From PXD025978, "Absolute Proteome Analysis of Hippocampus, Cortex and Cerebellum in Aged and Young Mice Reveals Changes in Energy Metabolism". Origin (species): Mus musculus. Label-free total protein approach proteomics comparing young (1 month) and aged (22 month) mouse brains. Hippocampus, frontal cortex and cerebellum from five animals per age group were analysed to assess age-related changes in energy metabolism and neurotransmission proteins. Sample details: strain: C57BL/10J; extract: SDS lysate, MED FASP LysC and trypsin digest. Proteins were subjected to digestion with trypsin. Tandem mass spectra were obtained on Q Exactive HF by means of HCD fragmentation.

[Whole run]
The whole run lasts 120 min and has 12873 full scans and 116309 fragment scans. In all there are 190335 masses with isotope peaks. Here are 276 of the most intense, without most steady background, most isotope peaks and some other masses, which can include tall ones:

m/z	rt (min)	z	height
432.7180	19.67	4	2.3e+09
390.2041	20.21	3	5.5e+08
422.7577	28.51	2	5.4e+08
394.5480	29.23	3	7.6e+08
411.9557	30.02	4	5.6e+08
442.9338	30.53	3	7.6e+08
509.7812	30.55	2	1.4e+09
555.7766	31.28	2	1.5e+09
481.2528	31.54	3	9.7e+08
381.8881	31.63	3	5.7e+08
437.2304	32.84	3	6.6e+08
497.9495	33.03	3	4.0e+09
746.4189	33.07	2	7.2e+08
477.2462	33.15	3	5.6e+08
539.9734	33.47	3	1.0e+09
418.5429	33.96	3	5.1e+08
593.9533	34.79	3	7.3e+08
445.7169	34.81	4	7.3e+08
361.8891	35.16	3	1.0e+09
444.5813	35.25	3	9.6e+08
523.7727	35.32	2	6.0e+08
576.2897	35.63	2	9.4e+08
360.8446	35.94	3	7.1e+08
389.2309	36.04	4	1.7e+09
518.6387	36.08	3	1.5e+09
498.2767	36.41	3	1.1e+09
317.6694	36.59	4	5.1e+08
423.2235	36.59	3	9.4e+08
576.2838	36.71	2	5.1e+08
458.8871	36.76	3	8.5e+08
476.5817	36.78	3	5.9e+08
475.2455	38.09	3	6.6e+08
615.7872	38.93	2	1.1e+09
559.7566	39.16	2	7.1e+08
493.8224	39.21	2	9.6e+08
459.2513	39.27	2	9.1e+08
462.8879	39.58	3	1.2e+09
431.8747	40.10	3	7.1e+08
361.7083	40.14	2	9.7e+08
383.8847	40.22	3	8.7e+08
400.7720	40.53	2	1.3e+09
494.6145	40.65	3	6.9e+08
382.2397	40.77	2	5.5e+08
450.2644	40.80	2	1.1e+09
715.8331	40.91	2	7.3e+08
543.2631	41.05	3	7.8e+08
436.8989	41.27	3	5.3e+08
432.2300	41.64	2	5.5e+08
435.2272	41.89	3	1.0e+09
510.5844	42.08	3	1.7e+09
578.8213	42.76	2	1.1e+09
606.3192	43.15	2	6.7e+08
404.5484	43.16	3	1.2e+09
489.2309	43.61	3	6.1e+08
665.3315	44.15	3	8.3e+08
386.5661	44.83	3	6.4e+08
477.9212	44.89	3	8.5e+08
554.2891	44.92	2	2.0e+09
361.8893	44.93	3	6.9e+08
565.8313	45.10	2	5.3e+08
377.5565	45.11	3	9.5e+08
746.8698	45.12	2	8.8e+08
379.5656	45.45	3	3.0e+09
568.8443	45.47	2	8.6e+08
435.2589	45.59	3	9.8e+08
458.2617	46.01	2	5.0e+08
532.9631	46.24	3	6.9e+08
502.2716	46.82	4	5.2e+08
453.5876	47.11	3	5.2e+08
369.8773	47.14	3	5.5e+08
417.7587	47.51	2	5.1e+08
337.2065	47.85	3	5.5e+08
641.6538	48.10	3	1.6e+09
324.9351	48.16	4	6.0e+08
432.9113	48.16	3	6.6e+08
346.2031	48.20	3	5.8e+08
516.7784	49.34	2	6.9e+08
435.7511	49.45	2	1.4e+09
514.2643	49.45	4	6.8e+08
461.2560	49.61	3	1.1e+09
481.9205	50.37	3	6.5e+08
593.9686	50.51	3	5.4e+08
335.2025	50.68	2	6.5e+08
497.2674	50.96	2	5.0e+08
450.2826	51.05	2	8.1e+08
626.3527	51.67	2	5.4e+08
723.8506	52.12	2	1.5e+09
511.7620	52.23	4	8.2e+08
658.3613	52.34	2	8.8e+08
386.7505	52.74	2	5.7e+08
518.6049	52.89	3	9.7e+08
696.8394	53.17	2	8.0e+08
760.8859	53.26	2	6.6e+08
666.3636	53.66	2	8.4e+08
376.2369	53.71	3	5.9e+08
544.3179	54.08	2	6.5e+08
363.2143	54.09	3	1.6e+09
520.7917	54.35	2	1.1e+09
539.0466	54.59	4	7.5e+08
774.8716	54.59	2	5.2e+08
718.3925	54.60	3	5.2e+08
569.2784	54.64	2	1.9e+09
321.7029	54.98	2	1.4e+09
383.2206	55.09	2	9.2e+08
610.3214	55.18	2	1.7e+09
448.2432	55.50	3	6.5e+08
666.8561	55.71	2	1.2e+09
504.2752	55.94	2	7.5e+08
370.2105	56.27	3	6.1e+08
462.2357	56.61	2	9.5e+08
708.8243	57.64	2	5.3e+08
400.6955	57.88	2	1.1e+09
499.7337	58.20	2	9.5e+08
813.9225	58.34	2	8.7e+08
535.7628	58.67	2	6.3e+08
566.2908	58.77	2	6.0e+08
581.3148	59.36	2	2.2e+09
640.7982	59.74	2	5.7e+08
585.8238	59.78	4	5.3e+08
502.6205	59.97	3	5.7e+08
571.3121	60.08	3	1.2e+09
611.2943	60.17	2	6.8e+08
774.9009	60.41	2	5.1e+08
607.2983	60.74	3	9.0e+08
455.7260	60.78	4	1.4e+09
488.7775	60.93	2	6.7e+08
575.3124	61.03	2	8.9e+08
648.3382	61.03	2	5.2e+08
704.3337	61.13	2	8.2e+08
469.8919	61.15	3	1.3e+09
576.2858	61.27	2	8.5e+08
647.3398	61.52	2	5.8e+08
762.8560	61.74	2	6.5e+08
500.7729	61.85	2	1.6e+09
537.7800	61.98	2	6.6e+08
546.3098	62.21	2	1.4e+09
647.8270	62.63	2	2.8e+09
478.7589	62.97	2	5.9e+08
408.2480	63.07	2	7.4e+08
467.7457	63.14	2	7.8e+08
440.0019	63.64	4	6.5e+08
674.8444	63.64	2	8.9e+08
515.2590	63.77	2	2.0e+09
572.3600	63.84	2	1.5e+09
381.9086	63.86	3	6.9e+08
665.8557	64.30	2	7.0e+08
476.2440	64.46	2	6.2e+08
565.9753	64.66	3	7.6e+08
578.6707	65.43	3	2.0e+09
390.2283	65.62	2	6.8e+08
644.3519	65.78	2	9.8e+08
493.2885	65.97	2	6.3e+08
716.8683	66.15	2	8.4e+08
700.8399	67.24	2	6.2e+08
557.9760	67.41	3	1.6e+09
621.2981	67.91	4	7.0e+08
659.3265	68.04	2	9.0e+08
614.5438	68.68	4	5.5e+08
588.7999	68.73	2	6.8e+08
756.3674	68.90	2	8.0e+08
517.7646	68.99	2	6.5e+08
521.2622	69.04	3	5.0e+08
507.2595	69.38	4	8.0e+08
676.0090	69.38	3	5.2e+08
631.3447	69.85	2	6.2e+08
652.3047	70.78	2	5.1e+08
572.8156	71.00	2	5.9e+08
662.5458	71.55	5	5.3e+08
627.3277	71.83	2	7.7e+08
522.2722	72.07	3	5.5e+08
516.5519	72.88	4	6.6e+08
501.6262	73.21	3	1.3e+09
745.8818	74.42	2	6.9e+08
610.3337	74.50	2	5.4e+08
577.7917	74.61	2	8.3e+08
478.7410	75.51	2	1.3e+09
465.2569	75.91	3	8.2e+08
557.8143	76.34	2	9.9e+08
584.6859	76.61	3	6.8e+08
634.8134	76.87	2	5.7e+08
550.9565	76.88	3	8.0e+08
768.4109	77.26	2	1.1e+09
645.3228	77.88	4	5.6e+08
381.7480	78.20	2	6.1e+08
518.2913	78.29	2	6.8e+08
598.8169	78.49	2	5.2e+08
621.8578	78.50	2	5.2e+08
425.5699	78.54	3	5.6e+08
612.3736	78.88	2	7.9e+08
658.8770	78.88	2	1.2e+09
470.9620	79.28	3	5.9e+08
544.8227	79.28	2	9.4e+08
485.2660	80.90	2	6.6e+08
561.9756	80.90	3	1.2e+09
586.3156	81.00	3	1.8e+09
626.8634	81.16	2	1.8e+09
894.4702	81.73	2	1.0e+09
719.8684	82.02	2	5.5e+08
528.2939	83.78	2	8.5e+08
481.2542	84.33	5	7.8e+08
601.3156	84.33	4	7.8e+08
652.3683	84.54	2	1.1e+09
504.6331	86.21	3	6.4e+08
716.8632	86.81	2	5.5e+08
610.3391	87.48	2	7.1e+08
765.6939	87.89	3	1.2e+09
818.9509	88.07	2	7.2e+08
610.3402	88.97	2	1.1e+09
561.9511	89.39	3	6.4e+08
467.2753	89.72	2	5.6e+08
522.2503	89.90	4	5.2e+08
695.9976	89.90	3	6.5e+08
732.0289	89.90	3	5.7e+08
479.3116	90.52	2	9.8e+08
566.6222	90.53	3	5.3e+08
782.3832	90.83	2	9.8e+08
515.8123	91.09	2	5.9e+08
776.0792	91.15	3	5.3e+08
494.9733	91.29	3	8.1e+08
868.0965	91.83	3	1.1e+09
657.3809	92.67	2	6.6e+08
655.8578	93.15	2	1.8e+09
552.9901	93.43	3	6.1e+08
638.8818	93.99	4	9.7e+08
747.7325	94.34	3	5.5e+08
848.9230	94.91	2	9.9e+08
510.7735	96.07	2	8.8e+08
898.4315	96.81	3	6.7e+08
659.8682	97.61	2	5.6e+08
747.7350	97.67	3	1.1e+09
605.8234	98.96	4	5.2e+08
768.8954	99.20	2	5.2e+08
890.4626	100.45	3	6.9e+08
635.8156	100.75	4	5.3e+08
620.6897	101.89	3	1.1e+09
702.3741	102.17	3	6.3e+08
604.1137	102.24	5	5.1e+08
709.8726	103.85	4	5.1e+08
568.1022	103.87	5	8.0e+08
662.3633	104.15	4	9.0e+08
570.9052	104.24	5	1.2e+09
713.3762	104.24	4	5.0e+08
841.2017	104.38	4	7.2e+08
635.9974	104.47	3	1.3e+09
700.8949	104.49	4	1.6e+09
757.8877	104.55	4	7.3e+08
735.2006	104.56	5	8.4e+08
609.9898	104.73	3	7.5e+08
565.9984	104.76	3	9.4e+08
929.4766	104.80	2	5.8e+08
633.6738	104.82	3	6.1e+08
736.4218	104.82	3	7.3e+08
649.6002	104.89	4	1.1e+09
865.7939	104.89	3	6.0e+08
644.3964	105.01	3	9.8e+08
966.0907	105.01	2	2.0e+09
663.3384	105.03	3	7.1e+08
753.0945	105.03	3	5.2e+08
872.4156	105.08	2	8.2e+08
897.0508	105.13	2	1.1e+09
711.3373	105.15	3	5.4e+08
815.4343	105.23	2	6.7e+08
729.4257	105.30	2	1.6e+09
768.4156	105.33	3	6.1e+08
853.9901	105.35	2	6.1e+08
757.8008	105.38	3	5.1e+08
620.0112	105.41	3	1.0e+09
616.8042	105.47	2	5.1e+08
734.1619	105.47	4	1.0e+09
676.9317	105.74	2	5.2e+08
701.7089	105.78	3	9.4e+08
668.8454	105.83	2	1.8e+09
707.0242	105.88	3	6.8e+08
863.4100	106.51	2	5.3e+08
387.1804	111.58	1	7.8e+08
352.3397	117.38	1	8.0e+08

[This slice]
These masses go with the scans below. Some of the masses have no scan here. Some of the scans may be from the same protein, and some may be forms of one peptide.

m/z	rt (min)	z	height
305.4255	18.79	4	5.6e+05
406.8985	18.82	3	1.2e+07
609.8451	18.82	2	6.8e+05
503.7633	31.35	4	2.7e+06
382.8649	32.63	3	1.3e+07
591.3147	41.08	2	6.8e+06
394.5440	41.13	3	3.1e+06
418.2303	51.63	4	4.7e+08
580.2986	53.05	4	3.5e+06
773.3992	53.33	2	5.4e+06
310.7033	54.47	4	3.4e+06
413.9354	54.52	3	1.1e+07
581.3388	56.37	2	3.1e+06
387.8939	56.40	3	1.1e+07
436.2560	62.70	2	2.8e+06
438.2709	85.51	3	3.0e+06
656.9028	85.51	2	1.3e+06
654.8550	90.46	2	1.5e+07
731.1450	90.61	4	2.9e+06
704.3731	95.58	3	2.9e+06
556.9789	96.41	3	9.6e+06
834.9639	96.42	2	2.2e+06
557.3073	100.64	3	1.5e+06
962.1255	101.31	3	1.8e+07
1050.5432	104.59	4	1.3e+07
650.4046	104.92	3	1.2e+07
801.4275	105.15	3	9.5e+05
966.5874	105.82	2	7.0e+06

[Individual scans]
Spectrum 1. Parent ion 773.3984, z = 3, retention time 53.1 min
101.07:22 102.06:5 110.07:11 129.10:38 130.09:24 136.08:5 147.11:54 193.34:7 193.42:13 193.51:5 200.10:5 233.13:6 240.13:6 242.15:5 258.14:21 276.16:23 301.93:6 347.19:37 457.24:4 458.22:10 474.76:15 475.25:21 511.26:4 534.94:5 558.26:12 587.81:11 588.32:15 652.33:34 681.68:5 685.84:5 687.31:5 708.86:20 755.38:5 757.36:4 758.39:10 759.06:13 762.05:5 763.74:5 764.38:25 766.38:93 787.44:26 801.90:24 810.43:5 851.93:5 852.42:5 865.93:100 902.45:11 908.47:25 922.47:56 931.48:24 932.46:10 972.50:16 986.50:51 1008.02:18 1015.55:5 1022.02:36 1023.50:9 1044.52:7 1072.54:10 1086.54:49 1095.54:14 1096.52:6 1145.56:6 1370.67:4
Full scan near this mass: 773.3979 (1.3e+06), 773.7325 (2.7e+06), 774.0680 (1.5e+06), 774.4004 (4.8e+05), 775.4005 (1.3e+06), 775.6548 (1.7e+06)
Assigned peaks:
m/z 147.11: y1 +K
m/z 276.16: y2 +E
m/z 347.19: y3 +A
m/z 475.25: y4 +Q
m/z 787.44: y7 +AQL
m/z 902.45: y8 +D
m/z 1015.55: y9 +I
m/z 1370.67: y12 +PEE
m/z 685.84: y12++
m/z 474.76: b8++
m/z 587.81: b10++ +PE
m/z 652.33: b11++ +E
m/z 708.86: b12++ +I
m/z 766.38: b13++ +D
m/z 801.90: b14++ +A
m/z 865.93: b15++ +Q
m/z 922.47: b16++ +L
m/z 986.50: b17++ +Q
m/z 1022.02: b18++ +A
m/z 1086.54: b19++ +E
m/z 129.10: y1-H2O
m/z 130.09: y1-NH3
m/z 258.14: y2-H2O
m/z 457.24: y4-H2O
m/z 458.22: y4-NH3
m/z 852.42: y15-H2O++
m/z 1044.52: y18-NH3++
m/z 931.48: b8-NH3
m/z 757.36: b13-H2O++
m/z 200.10: internal AQ
m/z 242.15: internal QL
m/z 101.07: immonium Q
m/z 102.06: immonium E
m/z 136.08: immonium Y
Putative peptide: GRVRQYTSPEEIDAQLQAEK
Conf.: 99%

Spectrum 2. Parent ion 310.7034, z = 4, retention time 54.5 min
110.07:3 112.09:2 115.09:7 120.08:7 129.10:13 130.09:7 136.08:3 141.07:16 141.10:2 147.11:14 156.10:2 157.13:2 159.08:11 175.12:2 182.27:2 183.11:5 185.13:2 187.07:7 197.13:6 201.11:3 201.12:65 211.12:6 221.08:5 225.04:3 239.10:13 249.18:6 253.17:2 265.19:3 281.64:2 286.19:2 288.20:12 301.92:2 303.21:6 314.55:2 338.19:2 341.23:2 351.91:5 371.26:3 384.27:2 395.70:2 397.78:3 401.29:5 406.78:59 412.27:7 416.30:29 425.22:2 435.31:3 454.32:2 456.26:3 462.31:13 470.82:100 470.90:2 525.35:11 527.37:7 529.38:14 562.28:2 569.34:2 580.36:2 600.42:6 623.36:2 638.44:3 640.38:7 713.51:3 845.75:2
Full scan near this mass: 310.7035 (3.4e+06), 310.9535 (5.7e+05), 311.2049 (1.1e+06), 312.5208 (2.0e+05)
Assigned peaks:
m/z 147.11: y1 +K
m/z 303.21: y2 +R
m/z 416.30: y3 +I
m/z 529.38: y4 +I
m/z 265.19: y4++
m/z 600.42: y5 +A
m/z 713.51: y6 +L
m/z 435.31: y7++ +R
m/z 470.82: y8++ +A
m/z 527.37: y9++ +L
m/z 351.91: y9+++
m/z 187.07: b2 +AD
m/z 640.38: b6
m/z 129.10: y1-H2O
m/z 130.09: y1-NH3
m/z 286.19: y2-NH3
m/z 462.31: y8-NH3++
m/z 159.08: a2
m/z 157.13: internal LA-CO
m/z 185.13: internal LA
m/z 341.23: internal LAR
m/z 412.27: internal ARLA
m/z 454.32: internal LARL
m/z 456.26: internal DLAR
m/z 112.09: immonium R-NH3
Putative peptide: ADLARLAIIRK
Conf.: 99%

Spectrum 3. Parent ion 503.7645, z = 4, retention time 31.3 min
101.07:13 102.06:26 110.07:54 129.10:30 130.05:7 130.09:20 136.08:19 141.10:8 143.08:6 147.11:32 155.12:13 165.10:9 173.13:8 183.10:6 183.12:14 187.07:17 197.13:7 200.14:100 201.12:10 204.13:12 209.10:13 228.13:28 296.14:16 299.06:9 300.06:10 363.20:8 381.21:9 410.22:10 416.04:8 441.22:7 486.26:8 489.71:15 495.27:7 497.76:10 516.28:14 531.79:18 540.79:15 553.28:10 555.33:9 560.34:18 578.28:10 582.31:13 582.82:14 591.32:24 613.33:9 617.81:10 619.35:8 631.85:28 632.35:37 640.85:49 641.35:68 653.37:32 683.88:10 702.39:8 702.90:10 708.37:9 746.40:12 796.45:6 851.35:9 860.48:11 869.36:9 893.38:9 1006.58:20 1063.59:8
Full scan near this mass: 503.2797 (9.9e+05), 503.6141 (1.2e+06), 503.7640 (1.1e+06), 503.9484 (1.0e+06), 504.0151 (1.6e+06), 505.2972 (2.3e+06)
Assigned peaks:
m/z 147.11: y1 +K
m/z 796.45: y7
m/z 1006.58: y9 +PL
m/z 560.34: y10++ +I
m/z 653.37: y12++ +GE
m/z 746.40: y14++ +GE
m/z 209.10: b2 +AH
m/z 296.14: b3 +S
m/z 578.28: b6 +PQG
m/z 893.38: b9 +EGE
m/z 129.10: y1-H2O
m/z 130.09: y1-NH3
m/z 486.26: y5-NH3
m/z 495.27: y9-NH3++
m/z 101.07: immonium Q
m/z 102.06: immonium E
m/z 110.07: immonium H
Putative peptide: AHSPQGEGEIPLHRGEAVK
Conf.: 99%

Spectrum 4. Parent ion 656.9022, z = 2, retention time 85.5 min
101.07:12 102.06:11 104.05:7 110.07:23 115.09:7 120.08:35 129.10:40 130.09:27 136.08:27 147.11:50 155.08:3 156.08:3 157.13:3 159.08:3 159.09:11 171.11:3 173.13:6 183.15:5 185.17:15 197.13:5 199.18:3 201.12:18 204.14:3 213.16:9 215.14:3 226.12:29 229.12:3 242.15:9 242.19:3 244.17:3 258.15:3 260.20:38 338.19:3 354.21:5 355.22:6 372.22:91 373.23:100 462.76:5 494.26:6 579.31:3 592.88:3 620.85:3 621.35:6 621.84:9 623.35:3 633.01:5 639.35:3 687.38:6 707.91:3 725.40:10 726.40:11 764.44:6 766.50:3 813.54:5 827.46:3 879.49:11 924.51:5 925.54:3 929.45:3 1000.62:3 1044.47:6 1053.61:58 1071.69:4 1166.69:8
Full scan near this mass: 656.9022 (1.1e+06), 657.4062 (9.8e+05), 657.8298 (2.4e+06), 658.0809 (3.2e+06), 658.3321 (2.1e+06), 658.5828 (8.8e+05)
Assigned peaks:
m/z 147.11: y1 +K
m/z 260.20: y2 +L
m/z 1000.62: y9
m/z 592.88: y11++ +LA
m/z 242.15: b3 +GAL
m/z 1053.61: b11
m/z 1166.69: b12 +L
m/z 129.10: y1-H2O
m/z 130.09: y1-NH3
m/z 242.19: y2-H2O
m/z 101.07: a2
Putative peptide: GALATLRAALDLK
Conf.: 90%

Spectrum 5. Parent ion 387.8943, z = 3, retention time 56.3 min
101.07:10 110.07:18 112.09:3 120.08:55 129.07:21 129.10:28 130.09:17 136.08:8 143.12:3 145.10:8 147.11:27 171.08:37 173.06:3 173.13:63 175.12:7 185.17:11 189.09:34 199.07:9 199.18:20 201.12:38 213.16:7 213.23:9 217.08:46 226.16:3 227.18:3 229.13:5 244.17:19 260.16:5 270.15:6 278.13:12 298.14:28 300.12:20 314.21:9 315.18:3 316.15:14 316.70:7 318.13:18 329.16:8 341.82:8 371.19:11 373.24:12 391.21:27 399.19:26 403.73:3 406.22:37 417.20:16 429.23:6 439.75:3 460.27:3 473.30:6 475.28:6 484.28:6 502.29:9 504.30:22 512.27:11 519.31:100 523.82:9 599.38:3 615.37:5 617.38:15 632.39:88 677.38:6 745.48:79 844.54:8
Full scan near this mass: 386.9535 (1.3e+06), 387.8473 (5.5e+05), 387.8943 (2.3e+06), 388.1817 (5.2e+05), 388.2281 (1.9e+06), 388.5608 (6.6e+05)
Assigned peaks:
m/z 147.11: y1 +K
m/z 406.22: y3 +CR
m/z 519.31: y4 +L
m/z 260.16: y4++
m/z 632.39: y5 +I
m/z 316.70: y5++
m/z 745.48: y6 +I
m/z 373.24: y6++
m/z 844.54: y7 +V
m/z 473.30: y8++ +T
m/z 217.08: b2 +TD
m/z 318.13: b3 +T
m/z 417.20: b4 +V
m/z 129.10: y1-H2O
m/z 130.09: y1-NH3
m/z 502.29: y4-NH3
m/z 199.07: b2-H2O
m/z 300.12: b3-H2O
m/z 399.19: b4-H2O
m/z 512.27: b5-H2O
m/z 189.09: a2
m/z 173.13: internal TV-CO
m/z 185.17: internal VI-CO
m/z 199.18: internal II-CO
m/z 201.12: internal TV
m/z 213.16: internal VI
m/z 227.18: internal II
m/z 298.14: internal DTV-H2O
m/z 314.21: internal TVI
m/z 316.15: internal DTV
m/z 429.23: internal DTVI
m/z 112.09: immonium R-NH3
Putative peptide: TDTVIILCRK
Conf.: 99%

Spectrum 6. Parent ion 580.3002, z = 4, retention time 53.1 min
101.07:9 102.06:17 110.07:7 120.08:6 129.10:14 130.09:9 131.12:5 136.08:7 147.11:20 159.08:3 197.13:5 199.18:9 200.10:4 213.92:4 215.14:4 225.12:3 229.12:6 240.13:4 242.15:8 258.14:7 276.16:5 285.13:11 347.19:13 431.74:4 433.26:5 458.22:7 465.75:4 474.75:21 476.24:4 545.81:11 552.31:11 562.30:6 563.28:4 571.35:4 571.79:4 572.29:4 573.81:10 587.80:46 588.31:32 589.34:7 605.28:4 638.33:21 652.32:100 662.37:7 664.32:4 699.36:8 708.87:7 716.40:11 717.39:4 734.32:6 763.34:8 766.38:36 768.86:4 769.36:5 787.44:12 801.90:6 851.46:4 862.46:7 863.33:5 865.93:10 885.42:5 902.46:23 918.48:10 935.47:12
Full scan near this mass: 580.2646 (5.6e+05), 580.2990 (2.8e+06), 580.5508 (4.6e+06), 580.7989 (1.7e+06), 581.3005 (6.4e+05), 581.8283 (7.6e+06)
Same neutral mass as scan 1, in a different charge state and at about the same time. Recurring here: that scan's b13++, b14++, b15++, y1, y2, y3, y7 and y8.
Assigned peaks:
m/z 147.11: y1 +K
m/z 276.16: y2 +E
m/z 347.19: y3 +A
m/z 716.40: y6 +QLQ
m/z 787.44: y7 +A
m/z 902.46: y8 +D
m/z 474.75: b8++
m/z 587.80: b10++ +PE
m/z 652.32: b11++ +E
m/z 708.87: b12++ +I
m/z 766.38: b13++ +D
m/z 801.90: b14++ +A
m/z 865.93: b15++ +Q
m/z 129.10: y1-H2O
m/z 130.09: y1-NH3
m/z 258.14: y2-H2O
m/z 458.22: y4-NH3
m/z 699.36: y6-NH3
m/z 885.42: y8-NH3
m/z 465.75: b8-H2O++
m/z 200.10: internal AQ
m/z 229.12: internal ID
m/z 242.15: internal QL
m/z 101.07: immonium Q
m/z 102.06: immonium E
m/z 136.08: immonium Y
Putative peptide: GRVRQYTSPEEIDAQLQAEK
Conf.: 99%

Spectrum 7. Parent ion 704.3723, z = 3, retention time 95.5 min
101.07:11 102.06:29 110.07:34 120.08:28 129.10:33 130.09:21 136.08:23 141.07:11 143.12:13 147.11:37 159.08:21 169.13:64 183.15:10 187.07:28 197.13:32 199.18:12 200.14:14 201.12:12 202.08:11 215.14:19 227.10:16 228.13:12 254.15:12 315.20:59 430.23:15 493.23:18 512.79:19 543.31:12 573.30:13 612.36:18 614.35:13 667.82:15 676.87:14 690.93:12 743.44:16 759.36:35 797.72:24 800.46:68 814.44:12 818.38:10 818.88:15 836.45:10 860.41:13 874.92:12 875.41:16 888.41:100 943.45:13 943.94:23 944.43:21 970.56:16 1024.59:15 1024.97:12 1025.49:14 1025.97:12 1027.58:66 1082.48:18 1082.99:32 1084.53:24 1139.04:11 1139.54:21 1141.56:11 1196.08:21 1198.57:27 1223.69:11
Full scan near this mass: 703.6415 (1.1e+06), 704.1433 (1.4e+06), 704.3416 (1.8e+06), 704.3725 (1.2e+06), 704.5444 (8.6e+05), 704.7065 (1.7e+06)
Assigned peaks:
m/z 147.11: y1 +K
m/z 315.20: y3 +PA
m/z 430.23: y4 +D
m/z 543.31: y5 +L
m/z 743.44: y7 +SL
m/z 800.46: y8 +G
m/z 970.56: y10 +GL
m/z 1027.58: y11 +G
m/z 1223.69: y13 +PV
m/z 612.36: y13++
m/z 676.87: y14++ +E
m/z 573.30: b5
m/z 759.36: b7 +GE
m/z 888.41: b8 +E
m/z 493.23: b9++ +P
m/z 1084.53: b10 +V
m/z 1141.56: b11 +G
m/z 1198.57: b12 +G
m/z 129.10: y1-H2O
m/z 130.09: y1-NH3
m/z 200.14: y2-H2O
m/z 201.12: y2-NH3
m/z 860.41: a8
m/z 159.08: internal GE-CO
m/z 169.13: internal PV-CO
m/z 187.07: internal GE
m/z 197.13: internal PV
m/z 227.10: internal EP
m/z 228.13: internal GGL
m/z 254.15: internal PVG
m/z 102.06: immonium E
Putative peptide: DTRSLGEEPVGGLGSLLDPAK
Conf.: 99%

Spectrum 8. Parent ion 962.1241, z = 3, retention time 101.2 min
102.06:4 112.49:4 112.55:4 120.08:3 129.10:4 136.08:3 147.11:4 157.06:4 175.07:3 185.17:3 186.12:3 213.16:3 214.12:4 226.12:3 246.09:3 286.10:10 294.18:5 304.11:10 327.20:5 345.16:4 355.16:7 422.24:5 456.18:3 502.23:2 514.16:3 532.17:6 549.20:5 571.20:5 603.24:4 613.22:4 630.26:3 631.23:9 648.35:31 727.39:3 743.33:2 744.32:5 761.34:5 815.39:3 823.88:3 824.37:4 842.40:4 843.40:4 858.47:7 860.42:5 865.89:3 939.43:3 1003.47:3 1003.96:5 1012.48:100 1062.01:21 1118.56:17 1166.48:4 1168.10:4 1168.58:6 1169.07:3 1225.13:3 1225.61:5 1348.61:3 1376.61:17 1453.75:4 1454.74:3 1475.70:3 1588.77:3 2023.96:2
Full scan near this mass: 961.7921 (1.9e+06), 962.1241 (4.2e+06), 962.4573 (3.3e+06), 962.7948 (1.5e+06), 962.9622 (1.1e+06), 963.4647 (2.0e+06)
Assigned peaks: no assignments
Putative peptide: none found

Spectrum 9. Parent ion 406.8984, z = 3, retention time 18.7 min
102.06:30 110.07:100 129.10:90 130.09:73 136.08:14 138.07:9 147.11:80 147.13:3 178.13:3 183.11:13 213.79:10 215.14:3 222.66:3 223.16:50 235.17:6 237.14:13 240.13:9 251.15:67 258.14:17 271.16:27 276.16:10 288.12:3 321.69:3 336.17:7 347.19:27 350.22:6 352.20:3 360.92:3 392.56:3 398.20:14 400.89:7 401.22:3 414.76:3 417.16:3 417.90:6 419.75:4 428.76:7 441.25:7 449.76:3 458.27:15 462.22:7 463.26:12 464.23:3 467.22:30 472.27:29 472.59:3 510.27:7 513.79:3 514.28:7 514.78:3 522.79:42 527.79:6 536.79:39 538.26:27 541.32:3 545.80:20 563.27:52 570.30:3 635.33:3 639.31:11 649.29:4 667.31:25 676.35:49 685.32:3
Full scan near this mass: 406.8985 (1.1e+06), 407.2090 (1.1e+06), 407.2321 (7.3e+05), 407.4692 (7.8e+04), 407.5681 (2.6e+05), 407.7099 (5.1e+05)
Assigned peaks:
m/z 147.11: y1 +K
m/z 276.16: y2 +E
m/z 464.23: y4 +TS
m/z 541.32: b4
m/z 271.16: b4++
m/z 321.69: b5++ +T
m/z 428.76: b7++ +LT
m/z 472.27: b8++ +S
m/z 536.79: b9++ +E
m/z 129.10: y1-H2O
m/z 130.09: y1-NH3
m/z 258.14: y2-H2O
m/z 419.75: b7-H2O++
m/z 463.26: b8-H2O++
m/z 527.79: b9-H2O++
m/z 400.89: prec-H2O+++
m/z 401.22: prec-NH3+++
m/z 102.06: immonium E
Putative peptide: RLRDTLTSEK
Conf.: 99%

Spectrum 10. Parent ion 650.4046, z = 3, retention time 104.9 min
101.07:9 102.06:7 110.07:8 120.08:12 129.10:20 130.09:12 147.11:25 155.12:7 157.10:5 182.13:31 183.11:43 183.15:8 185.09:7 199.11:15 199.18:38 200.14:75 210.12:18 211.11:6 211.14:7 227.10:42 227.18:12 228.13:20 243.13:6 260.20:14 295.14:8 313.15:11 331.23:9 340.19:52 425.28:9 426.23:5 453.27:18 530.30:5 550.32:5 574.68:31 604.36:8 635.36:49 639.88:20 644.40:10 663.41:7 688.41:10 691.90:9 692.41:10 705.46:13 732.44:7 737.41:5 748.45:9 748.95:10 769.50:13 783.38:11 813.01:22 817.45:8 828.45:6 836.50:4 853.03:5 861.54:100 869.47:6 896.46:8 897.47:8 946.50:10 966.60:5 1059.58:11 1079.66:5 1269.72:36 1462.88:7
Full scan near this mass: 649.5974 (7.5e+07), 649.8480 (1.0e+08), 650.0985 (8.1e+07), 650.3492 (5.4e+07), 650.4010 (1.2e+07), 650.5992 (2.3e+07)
Assigned peaks:
m/z 147.11: y1 +K
m/z 260.20: y2 +L
m/z 331.23: y3 +A
m/z 705.46: y13++
m/z 769.50: y14++ +Q
m/z 813.01: y15++ +S
m/z 861.54: y16++ +P
m/z 228.13: b2 +QV
m/z 129.10: y1-H2O
m/z 130.09: y1-NH3
m/z 853.03: y16-NH3++
m/z 210.12: b2-H2O
m/z 211.11: b2-NH3
m/z 836.50: b16-H2O++
m/z 101.07: a1
m/z 200.14: a2
m/z 644.40: prec-H2O+++
m/z 295.14: internal PSQ-H2O
m/z 313.15: internal PSQ
Putative peptide: QVPSQIAVTRLIQALALK
Conf.: 90%

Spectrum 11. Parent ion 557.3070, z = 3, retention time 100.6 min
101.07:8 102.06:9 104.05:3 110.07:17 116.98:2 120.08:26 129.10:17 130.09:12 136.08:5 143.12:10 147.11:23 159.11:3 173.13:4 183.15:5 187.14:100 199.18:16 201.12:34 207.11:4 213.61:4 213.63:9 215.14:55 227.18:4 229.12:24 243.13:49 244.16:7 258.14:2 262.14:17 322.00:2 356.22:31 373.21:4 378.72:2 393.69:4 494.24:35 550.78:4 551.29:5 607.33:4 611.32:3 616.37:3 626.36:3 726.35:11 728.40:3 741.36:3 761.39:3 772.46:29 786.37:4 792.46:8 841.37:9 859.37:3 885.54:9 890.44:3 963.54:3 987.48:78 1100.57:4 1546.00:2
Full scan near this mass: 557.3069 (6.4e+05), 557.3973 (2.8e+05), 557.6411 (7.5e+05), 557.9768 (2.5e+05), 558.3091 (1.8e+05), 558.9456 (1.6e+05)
Assigned peaks:
m/z 147.11: y1 +K
m/z 262.14: y2 +D
m/z 761.39: y6
m/z 890.44: y7 +E
m/z 987.48: y8 +P
m/z 494.24: y8++
m/z 1100.57: y9 +I
m/z 550.78: y9++
m/z 607.33: y10++ +L
m/z 215.14: b2 +TL
m/z 129.10: y1-H2O
m/z 130.09: y1-NH3
m/z 187.14: a2
m/z 551.29: prec-H2O+++
m/z 199.18: internal LL-CO
m/z 227.18: internal LL
m/z 243.13: internal LE
m/z 356.22: internal LLE
m/z 611.32: internal PELRD
m/z 726.35: internal PELRDN(+0.98)
m/z 102.06: immonium E
Putative peptide: TLLELIPELRDN(+0.98)DK
Conf.: 98%

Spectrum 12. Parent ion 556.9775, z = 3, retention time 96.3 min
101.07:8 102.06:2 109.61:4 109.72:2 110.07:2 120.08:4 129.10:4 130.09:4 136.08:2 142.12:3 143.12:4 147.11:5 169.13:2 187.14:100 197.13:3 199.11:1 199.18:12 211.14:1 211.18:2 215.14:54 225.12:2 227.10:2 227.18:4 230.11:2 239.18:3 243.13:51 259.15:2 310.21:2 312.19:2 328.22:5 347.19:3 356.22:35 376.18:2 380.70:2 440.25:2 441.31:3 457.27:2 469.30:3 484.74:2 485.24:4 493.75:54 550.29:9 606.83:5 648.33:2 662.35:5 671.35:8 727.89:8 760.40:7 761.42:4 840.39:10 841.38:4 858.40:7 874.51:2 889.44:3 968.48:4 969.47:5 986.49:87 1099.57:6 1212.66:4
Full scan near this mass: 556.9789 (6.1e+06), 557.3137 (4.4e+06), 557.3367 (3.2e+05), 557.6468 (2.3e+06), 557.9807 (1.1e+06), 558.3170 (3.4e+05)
Against scan 11, the neutral mass is about 0.99 Da lighter. The peaks in common include that scan's b2 and y1. Moved by the same mass, divided by the ion's charge: that scan's y6 to 760.40, y7 to 889.44, y8 to 986.49, y8++ to 493.75, y9 to 1099.57.
Assigned peaks:
m/z 147.11: y1 +K
m/z 376.18: y3 +ND
m/z 760.40: y6 +LRD
m/z 380.70: y6++
m/z 889.44: y7 +E
m/z 986.49: y8 +P
m/z 493.75: y8++
m/z 1099.57: y9 +I
m/z 550.29: y9++
m/z 1212.66: y10 +L
m/z 606.83: y10++
m/z 671.35: y11++ +E
m/z 727.89: y12++ +L
m/z 215.14: b2 +TL
m/z 328.22: b3 +L
m/z 457.27: b4 +E
m/z 129.10: y1-H2O
m/z 130.09: y1-NH3
m/z 968.48: y8-H2O
m/z 969.47: y8-NH3
m/z 484.74: y8-H2O++
m/z 485.24: y8-NH3++
m/z 662.35: y11-H2O++
m/z 197.13: b2-H2O
m/z 310.21: b3-H2O
m/z 187.14: a2
m/z 199.11: internal PE-CO
m/z 199.18: internal LL-CO
m/z 211.14: internal IP
m/z 225.12: internal LE-H2O
m/z 227.10: internal PE
m/z 227.18: internal LL
m/z 243.13: internal LE
m/z 356.22: internal LLE
m/z 469.30: internal LLEL
m/z 102.06: immonium E
Putative peptide: TLLELIPELRDNDK
Conf.: 99%

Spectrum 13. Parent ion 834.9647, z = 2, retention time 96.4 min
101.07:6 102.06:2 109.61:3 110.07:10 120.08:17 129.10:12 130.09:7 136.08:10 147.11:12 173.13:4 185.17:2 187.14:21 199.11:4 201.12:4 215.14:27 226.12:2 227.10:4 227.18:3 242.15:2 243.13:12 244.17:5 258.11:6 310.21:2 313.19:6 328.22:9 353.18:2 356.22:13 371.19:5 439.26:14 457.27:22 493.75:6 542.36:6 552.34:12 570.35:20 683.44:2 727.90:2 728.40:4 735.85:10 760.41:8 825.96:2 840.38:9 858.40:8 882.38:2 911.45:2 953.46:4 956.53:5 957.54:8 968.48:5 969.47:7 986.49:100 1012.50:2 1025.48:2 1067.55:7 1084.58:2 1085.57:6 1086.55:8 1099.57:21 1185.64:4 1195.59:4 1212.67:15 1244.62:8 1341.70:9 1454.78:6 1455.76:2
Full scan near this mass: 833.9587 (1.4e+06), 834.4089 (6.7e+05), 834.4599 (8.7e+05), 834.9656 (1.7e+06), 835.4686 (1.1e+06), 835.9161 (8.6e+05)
The same neutral mass as scan 12, at another charge and at about the same time. Shared peaks include that scan's b3, b4, y1, y8, y8++, y9, y10 and y12++.
Assigned peaks:
m/z 147.11: y1 +K
m/z 986.49: y8
m/z 493.75: y8++
m/z 1099.57: y9 +I
m/z 1212.67: y10 +L
m/z 1341.70: y11 +E
m/z 1454.78: y12 +L
m/z 727.90: y12++
m/z 215.14: b2 +TL
m/z 328.22: b3 +L
m/z 457.27: b4 +E
m/z 570.35: b5 +L
m/z 683.44: b6 +I
m/z 129.10: y1-H2O
m/z 130.09: y1-NH3
m/z 968.48: y8-H2O
m/z 969.47: y8-NH3
m/z 310.21: b3-H2O
m/z 439.26: b4-H2O
m/z 552.34: b5-H2O
m/z 187.14: a2
m/z 825.96: prec-H2O++
m/z 199.11: internal PE-CO
m/z 227.10: internal PE
m/z 227.18: internal LL
m/z 243.13: internal LE
m/z 356.22: internal LLE
m/z 102.06: immonium E
m/z 728.40: y12++ isotope
Putative peptide: TLLELIPELRDNDK
Conf.: 99%

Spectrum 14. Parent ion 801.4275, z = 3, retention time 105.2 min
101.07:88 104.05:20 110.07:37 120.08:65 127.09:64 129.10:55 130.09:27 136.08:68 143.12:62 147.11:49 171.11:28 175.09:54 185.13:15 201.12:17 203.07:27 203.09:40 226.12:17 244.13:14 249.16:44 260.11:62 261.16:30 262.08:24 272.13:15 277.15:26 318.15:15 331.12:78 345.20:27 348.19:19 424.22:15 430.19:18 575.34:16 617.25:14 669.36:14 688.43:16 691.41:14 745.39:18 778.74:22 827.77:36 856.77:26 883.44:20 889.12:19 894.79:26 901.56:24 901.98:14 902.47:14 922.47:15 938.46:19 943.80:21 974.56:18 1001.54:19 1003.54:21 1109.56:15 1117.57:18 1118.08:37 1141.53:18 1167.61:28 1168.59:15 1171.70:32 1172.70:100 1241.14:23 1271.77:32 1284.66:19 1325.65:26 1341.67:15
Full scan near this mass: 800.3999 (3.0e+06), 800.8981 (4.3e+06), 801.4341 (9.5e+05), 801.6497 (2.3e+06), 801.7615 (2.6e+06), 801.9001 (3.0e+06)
Assigned peaks:
m/z 147.11: y1 +K
m/z 974.56: y10
m/z 1001.54: y19++
m/z 272.13: b3 +GDV
m/z 129.10: y1-H2O
m/z 130.09: y1-NH3
m/z 244.13: a3
m/z 101.07: immonium Q
m/z 104.05: immonium M
Putative peptide: GDVESIEAIQRMVAGLDTIGLSK
Conf.: 60%
Not ruled out: something else 40%

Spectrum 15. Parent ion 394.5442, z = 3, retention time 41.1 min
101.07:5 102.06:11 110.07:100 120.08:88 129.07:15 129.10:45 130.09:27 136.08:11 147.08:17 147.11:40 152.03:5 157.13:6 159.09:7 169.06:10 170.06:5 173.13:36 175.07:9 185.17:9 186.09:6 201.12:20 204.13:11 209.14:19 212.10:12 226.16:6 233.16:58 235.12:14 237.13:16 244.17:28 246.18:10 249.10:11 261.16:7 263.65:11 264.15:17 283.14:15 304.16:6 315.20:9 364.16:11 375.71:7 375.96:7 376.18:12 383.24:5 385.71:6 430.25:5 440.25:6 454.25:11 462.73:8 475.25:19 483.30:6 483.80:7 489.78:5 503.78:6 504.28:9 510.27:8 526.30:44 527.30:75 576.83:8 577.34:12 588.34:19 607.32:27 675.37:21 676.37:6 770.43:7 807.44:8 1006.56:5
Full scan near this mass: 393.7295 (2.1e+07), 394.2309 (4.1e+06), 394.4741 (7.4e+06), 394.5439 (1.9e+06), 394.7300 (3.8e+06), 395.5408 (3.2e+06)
Assigned peaks:
m/z 147.11: y1 +K
m/z 244.17: y2 +P
m/z 510.27: y4 +HE
m/z 607.32: y5 +P
m/z 304.16: y5++
m/z 807.44: y7 +SI
m/z 504.28: y9++ +SL
m/z 175.07: b2 +SS
m/z 129.10: y1-H2O
m/z 130.09: y1-NH3
m/z 226.16: y2-H2O
m/z 147.08: a2
m/z 364.16: internal PHE
m/z 102.06: immonium E
m/z 110.07: immonium H
Putative peptide: SSSLSIPHEPK
Conf.: 99%

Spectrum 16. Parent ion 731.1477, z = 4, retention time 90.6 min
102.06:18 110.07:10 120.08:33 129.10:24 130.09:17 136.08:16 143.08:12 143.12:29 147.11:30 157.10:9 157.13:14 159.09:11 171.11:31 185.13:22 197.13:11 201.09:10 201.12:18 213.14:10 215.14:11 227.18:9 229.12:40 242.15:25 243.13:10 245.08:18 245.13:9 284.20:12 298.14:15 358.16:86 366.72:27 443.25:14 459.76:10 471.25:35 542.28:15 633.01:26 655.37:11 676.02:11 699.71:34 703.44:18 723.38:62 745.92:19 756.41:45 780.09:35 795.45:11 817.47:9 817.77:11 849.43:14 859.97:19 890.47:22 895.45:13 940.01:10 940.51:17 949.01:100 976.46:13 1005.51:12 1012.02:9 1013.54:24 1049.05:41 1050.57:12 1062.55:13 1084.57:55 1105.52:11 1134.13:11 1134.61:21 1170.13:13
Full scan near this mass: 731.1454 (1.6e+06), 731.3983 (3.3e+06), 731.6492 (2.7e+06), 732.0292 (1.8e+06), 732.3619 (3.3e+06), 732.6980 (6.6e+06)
Assigned peaks:
m/z 147.11: y1 +K
m/z 366.72: y7++
m/z 459.76: y9++ +AD
m/z 949.01: y18++
m/z 633.01: y18+++
m/z 1013.54: y19++ +E
m/z 676.02: y19+++
m/z 1049.05: y20++ +A
m/z 699.71: y20+++
m/z 1084.57: y21++ +A
m/z 723.38: y21+++
m/z 756.41: y22+++ +V
m/z 780.09: y23+++ +A
m/z 817.77: y24+++ +L
m/z 229.12: b2 +LD
m/z 358.16: b3 +E
m/z 471.25: b4 +I
m/z 655.37: b6 +LA
m/z 795.45: b15++
m/z 129.10: y1-H2O
m/z 130.09: y1-NH3
m/z 940.01: y18-H2O++
m/z 940.51: y18-NH3++
m/z 201.12: a2
m/z 443.25: a4
m/z 143.08: internal AA
m/z 143.12: internal AV-CO
m/z 157.13: internal LA-CO
m/z 171.11: internal AV
m/z 185.13: internal LA
m/z 197.13: internal TL-H2O
m/z 201.09: internal AE
m/z 215.14: internal TL
m/z 227.18: internal IL
m/z 242.15: internal AVA
m/z 243.13: internal EI
m/z 245.08: internal DE
m/z 284.20: internal LAV
m/z 298.14: internal AEP
m/z 102.06: immonium E
Putative peptide: LDEILAVAAEPTLRPDIADADSRAATVK
Conf.: 90%

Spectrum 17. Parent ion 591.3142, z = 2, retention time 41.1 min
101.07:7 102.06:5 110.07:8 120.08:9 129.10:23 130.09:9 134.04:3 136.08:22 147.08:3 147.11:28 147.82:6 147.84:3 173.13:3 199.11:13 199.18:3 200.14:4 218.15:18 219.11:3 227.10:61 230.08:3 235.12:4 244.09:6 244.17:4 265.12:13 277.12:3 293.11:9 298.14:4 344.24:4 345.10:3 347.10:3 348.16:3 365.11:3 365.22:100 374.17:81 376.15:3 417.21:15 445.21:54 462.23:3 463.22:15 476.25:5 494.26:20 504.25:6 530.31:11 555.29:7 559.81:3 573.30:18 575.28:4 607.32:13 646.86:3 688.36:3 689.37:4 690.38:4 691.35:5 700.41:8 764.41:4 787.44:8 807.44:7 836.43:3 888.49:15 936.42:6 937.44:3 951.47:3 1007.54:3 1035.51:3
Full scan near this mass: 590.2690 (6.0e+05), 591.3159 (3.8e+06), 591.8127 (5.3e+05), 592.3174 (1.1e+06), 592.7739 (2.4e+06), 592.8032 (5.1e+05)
The same neutral mass as scan 15, at another charge and at about the same time. The peaks in common include scan 15's y1, y2, y5 and y7.
Assigned peaks:
m/z 147.11: y1 +K
m/z 244.17: y2 +P
m/z 607.32: y5 +PHE
m/z 807.44: y7 +SI
m/z 1035.51: b10
m/z 129.10: y1-H2O
m/z 130.09: y1-NH3
m/z 244.09: b3-H2O
m/z 147.08: a2
m/z 102.06: immonium E
m/z 110.07: immonium H
Putative peptide: SSSLSIPHEPK
Conf.: 90%

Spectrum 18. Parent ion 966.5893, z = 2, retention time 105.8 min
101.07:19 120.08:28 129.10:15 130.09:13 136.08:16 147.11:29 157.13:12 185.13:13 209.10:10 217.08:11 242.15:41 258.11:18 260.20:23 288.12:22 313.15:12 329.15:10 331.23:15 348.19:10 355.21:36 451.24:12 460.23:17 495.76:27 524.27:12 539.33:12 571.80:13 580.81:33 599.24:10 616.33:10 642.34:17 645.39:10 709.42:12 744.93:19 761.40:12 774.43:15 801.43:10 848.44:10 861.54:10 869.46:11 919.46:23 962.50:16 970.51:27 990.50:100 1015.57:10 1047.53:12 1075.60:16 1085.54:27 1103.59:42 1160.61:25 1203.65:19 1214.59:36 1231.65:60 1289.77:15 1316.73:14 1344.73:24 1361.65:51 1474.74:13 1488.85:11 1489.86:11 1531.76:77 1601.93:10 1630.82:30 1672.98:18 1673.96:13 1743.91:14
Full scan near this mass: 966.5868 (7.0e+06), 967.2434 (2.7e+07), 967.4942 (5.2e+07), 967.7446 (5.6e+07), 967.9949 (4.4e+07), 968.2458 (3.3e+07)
Against scan 10, this peptide measures about 17.03 Da lighter. Recurring here: that scan's y1, y2, y3 and y16++.
Assigned peaks:
m/z 147.11: y1 +K
m/z 260.20: y2 +L
m/z 331.23: y3 +A
m/z 861.54: y16++
m/z 1289.77: b12
m/z 645.39: b12++
m/z 709.42: b13++ +Q
m/z 1488.85: b14 +A
m/z 744.93: b14++
m/z 1601.93: b15 +L
m/z 1672.98: b16 +A
m/z 129.10: y1-H2O
m/z 130.09: y1-NH3
m/z 101.07: immonium Q
m/z 1489.86: b14 isotope
Putative peptide: (-17.03)-QVPSQIAVTRLIQALALK
Conf.: 90%
Apparently also in the isolation window: TDLRFQSAAIGALQEASEAYLVGLFEDTNLCAIHAK, charge 4, m/z 967.24; its peaks: b2 217.08, y3 355.21, y5 539.33, y6 642.34, b6 761.40, y8 869.46, b8 919.46, y9 970.51, b9 990.50, y10 1085.54, b10 1103.59, b11 1160.61, y11 1214.59, b12 1231.65, b13 1344.73, y12 1361.65, y13 1474.74, y14 1531.76, y15 1630.82, y16 1743.91

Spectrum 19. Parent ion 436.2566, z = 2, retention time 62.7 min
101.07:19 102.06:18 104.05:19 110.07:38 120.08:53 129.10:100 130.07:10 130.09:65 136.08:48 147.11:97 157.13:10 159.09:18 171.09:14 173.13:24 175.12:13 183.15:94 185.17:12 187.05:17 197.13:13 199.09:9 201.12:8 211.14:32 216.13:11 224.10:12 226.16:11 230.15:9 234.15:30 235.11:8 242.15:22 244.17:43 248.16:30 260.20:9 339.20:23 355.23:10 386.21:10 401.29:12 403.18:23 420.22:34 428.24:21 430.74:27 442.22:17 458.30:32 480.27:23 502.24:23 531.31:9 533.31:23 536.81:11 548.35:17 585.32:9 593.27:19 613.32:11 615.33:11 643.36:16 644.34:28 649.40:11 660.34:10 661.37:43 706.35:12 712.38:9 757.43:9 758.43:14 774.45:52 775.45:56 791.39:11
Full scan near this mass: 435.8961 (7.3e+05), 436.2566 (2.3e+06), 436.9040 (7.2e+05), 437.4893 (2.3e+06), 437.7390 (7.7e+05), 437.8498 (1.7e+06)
Assigned peaks:
m/z 147.11: y1 +K
m/z 234.15: y2 +S
m/z 420.22: y3 +W
m/z 533.31: y4 +L
m/z 661.37: y5 +Q
m/z 774.45: y6 +L
m/z 211.14: b2 +PL
m/z 339.20: b3 +Q
m/z 129.10: y1-H2O
m/z 130.09: y1-NH3
m/z 216.13: y2-H2O
m/z 643.36: y5-H2O
m/z 644.34: y5-NH3
m/z 757.43: y6-NH3
m/z 183.15: a2
m/z 355.23: internal LQL
m/z 101.07: immonium Q
m/z 159.09: immonium W
Putative peptide: PLQLWSK
Conf.: 99%

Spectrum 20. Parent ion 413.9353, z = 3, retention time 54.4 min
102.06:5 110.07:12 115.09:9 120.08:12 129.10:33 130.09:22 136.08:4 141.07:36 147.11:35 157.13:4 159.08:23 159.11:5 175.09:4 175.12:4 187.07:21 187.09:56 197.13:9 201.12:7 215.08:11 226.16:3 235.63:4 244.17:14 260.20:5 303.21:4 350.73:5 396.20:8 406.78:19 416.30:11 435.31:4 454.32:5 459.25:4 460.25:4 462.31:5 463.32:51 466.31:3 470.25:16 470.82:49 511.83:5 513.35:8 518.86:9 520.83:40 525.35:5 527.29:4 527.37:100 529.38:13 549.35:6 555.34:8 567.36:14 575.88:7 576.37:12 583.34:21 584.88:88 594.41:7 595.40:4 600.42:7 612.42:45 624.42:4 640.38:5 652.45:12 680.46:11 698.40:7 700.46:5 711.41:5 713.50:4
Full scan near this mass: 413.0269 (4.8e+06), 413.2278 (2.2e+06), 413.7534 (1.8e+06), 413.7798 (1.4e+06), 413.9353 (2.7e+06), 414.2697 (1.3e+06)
The same neutral mass as scan 2, in a different charge state and at about the same time. Shared peaks include scan 2's y2, y3, y4, y5, y6, y7++, y8++ and y9++.
Assigned peaks:
m/z 147.11: y1 +K
m/z 303.21: y2 +R
m/z 416.30: y3 +I
m/z 529.38: y4 +I
m/z 600.42: y5 +A
m/z 713.50: y6 +L
m/z 435.31: y7++ +R
m/z 470.82: y8++ +A
m/z 527.37: y9++ +L
m/z 584.88: y10++ +D
m/z 187.07: b2 +AD
m/z 527.29: b5 +LAR
m/z 640.38: b6 +L
m/z 711.41: b7 +A
m/z 129.10: y1-H2O
m/z 130.09: y1-NH3
m/z 462.31: y8-NH3++
m/z 518.86: y9-NH3++
m/z 575.88: y10-H2O++
m/z 576.37: y10-NH3++
m/z 159.08: a2
m/z 454.32: internal LARL
Putative peptide: ADLARLAIIRK
Conf.: 99%

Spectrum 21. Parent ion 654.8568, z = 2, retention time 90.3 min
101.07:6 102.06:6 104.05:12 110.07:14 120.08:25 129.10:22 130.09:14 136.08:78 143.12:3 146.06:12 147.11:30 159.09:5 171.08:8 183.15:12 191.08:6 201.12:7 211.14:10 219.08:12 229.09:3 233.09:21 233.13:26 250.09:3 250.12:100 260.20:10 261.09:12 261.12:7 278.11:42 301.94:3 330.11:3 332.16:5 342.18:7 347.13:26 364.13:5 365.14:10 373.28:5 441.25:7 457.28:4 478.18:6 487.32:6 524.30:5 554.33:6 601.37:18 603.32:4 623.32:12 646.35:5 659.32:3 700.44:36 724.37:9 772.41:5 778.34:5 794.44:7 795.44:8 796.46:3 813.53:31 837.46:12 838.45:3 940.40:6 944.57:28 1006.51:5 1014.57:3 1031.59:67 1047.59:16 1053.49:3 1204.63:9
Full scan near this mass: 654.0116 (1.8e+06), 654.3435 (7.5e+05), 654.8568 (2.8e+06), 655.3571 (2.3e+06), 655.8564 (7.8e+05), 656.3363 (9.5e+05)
Assigned peaks:
m/z 147.11: y1 +K
m/z 260.20: y2 +L
m/z 373.28: y3 +L
m/z 487.32: y4 +N
m/z 601.37: y5 +N
m/z 700.44: y6 +V
m/z 813.53: y7 +I
m/z 944.57: y8 +M
m/z 1031.59: y9 +S
m/z 278.11: b2 +NY
m/z 365.14: b3 +S
m/z 129.10: y1-H2O
m/z 130.09: y1-NH3
m/z 1014.57: y9-NH3
m/z 261.09: b2-NH3
m/z 347.13: b3-H2O
m/z 478.18: b4-H2O
m/z 250.12: a2
m/z 646.35: prec-NH3++
m/z 219.08: internal SM
m/z 229.09: internal NN
m/z 332.16: internal SMI
m/z 342.18: internal NNL
m/z 441.25: internal IVNN
m/z 104.05: immonium M
m/z 136.08: immonium Y
Putative peptide: NYSMIVNNLLK
Conf.: 99%

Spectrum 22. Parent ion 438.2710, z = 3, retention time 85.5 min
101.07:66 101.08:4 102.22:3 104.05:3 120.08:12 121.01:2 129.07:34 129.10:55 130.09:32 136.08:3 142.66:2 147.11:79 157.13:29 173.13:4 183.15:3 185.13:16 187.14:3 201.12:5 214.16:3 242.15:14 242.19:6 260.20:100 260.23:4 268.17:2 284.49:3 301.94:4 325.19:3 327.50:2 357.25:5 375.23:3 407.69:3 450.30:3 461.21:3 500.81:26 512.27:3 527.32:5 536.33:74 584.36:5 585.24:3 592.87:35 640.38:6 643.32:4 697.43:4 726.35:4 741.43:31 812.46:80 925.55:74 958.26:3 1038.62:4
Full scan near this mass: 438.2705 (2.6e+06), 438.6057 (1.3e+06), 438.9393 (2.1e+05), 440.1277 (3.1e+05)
Same neutral mass as scan 4, at another charge and at about the same time. Shared peaks include that scan's b3, y1, y2 and y11++.
Assigned peaks:
m/z 147.11: y1 +K
m/z 260.20: y2 +L
m/z 375.23: y3 +D
m/z 450.30: y8++
m/z 500.81: y9++ +T
m/z 536.33: y10++ +A
m/z 592.87: y11++ +L
m/z 129.07: b2 +GA
m/z 242.15: b3 +L
m/z 527.32: b6 +ATL
m/z 129.10: y1-H2O
m/z 130.09: y1-NH3
m/z 242.19: y2-H2O
m/z 584.36: y11-NH3++
m/z 101.07: a2
m/z 214.16: a3
m/z 157.13: internal AL-CO
m/z 185.13: internal AL
Putative peptide: GALATLRAALDLK
Conf.: 99%

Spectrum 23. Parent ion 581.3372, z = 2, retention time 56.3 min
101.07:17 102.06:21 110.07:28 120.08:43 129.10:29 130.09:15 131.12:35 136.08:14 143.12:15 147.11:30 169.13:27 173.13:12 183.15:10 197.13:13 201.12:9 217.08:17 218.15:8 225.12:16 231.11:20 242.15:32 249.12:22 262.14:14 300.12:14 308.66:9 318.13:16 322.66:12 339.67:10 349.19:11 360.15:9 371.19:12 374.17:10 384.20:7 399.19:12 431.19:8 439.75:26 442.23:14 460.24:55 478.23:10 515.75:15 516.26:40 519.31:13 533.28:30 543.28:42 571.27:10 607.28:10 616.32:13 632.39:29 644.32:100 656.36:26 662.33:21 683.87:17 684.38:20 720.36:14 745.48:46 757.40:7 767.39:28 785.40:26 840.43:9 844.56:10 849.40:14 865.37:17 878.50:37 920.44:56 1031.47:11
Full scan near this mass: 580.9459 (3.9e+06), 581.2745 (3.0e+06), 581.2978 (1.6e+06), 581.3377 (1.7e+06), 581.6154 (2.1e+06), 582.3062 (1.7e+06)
The same neutral mass as scan 5, in a different charge state and at about the same time. The peaks in common include that scan's b2, b3, y1, y4, y5, y6 and y7.
Assigned peaks:
m/z 147.11: y1 +K
m/z 519.31: y4 +LCR
m/z 632.39: y5 +I
m/z 745.48: y6 +I
m/z 844.56: y7 +V
m/z 217.08: b2 +TD
m/z 318.13: b3 +T
m/z 129.10: y1-H2O
m/z 130.09: y1-NH3
m/z 300.12: b3-H2O
m/z 399.19: b4-H2O
Putative peptide: TDTVIILCRK
Conf.: 99%

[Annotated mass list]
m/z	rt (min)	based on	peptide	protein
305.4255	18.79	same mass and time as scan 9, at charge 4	RLRDTLTSEK	Cacybp
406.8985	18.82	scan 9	RLRDTLTSEK	Cacybp
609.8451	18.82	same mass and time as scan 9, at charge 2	RLRDTLTSEK	Cacybp
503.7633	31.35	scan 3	AHSPQGEGEIPLHRGEAVK	Shank3
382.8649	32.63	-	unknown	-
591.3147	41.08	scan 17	SSSLSIPHEPK	Shank3
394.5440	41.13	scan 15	SSSLSIPHEPK	Shank3
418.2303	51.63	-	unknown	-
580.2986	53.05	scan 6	GRVRQYTSPEEIDAQLQAEK	Pdap1
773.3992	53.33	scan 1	GRVRQYTSPEEIDAQLQAEK	Pdap1
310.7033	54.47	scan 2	ADLARLAIIRK	Pdap1
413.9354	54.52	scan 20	ADLARLAIIRK	Pdap1
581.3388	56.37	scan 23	TDTVIILCRK	Cacybp
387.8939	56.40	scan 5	TDTVIILCRK	Cacybp
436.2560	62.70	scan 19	PLQLWSK	Shank3
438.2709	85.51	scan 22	GALATLRAALDLK	Lrpprc
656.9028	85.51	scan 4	GALATLRAALDLK	Lrpprc
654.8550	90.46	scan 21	NYSMIVNNLLK	Cacybp
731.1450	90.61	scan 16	LDEILAVAAEPTLRPDIADADSRAATVK	Shank3
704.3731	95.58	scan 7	DTRSLGEEPVGGLGSLLDPAK	Shank3
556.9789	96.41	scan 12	TLLELIPELRDNDK	Lrpprc
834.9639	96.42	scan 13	TLLELIPELRDNDK	Lrpprc
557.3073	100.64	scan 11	TLLELIPELRDN(+0.98)DK	Lrpprc
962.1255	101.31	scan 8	unknown	-
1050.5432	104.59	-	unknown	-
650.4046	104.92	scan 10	QVPSQIAVTRLIQALALK	Lrpprc
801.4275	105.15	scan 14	GDVESIEAIQRMVAGLDTIGLSK (uncertain)	Lrpprc, if the peptide is right
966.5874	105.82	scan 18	(-17.03)-QVPSQIAVTRLIQALALK	Lrpprc

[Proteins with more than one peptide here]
- Scans 1, 2, 6 and 20: 2 peptides of 28 kDa heat- and acid-stable phosphoprotein (Pdap1, Q3UHX2). These scans cover residues 12-31 and 138-148 of its 181 residues.
- Scans 3, 7, 15, 16, 17 and 19: 5 peptides of SH3 and multiple ankyrin repeat domains protein 3 (Shank3, Q4ACU6). These scans cover residues 480-498, 713-740, 1507-1527, 1611-1621 and 1663-1669 of its 1730 residues.
- Scans 4, 10, 11, 12, 13, 18 and 22: 3 peptides of Leucine-rich PPR motif-containing protein, mitochondrial (Lrpprc, Q6PB66). These scans cover residues 1121-1151 and 1304-1317 of its 1392 residues. Scan 14 may belong here too.
- Scans 5, 9, 21 and 23: 3 peptides of Calcyclin-binding protein (Cacybp, Q9CXW3). These scans cover residues 26-35, 125-135 and 148-157 of its 229 residues.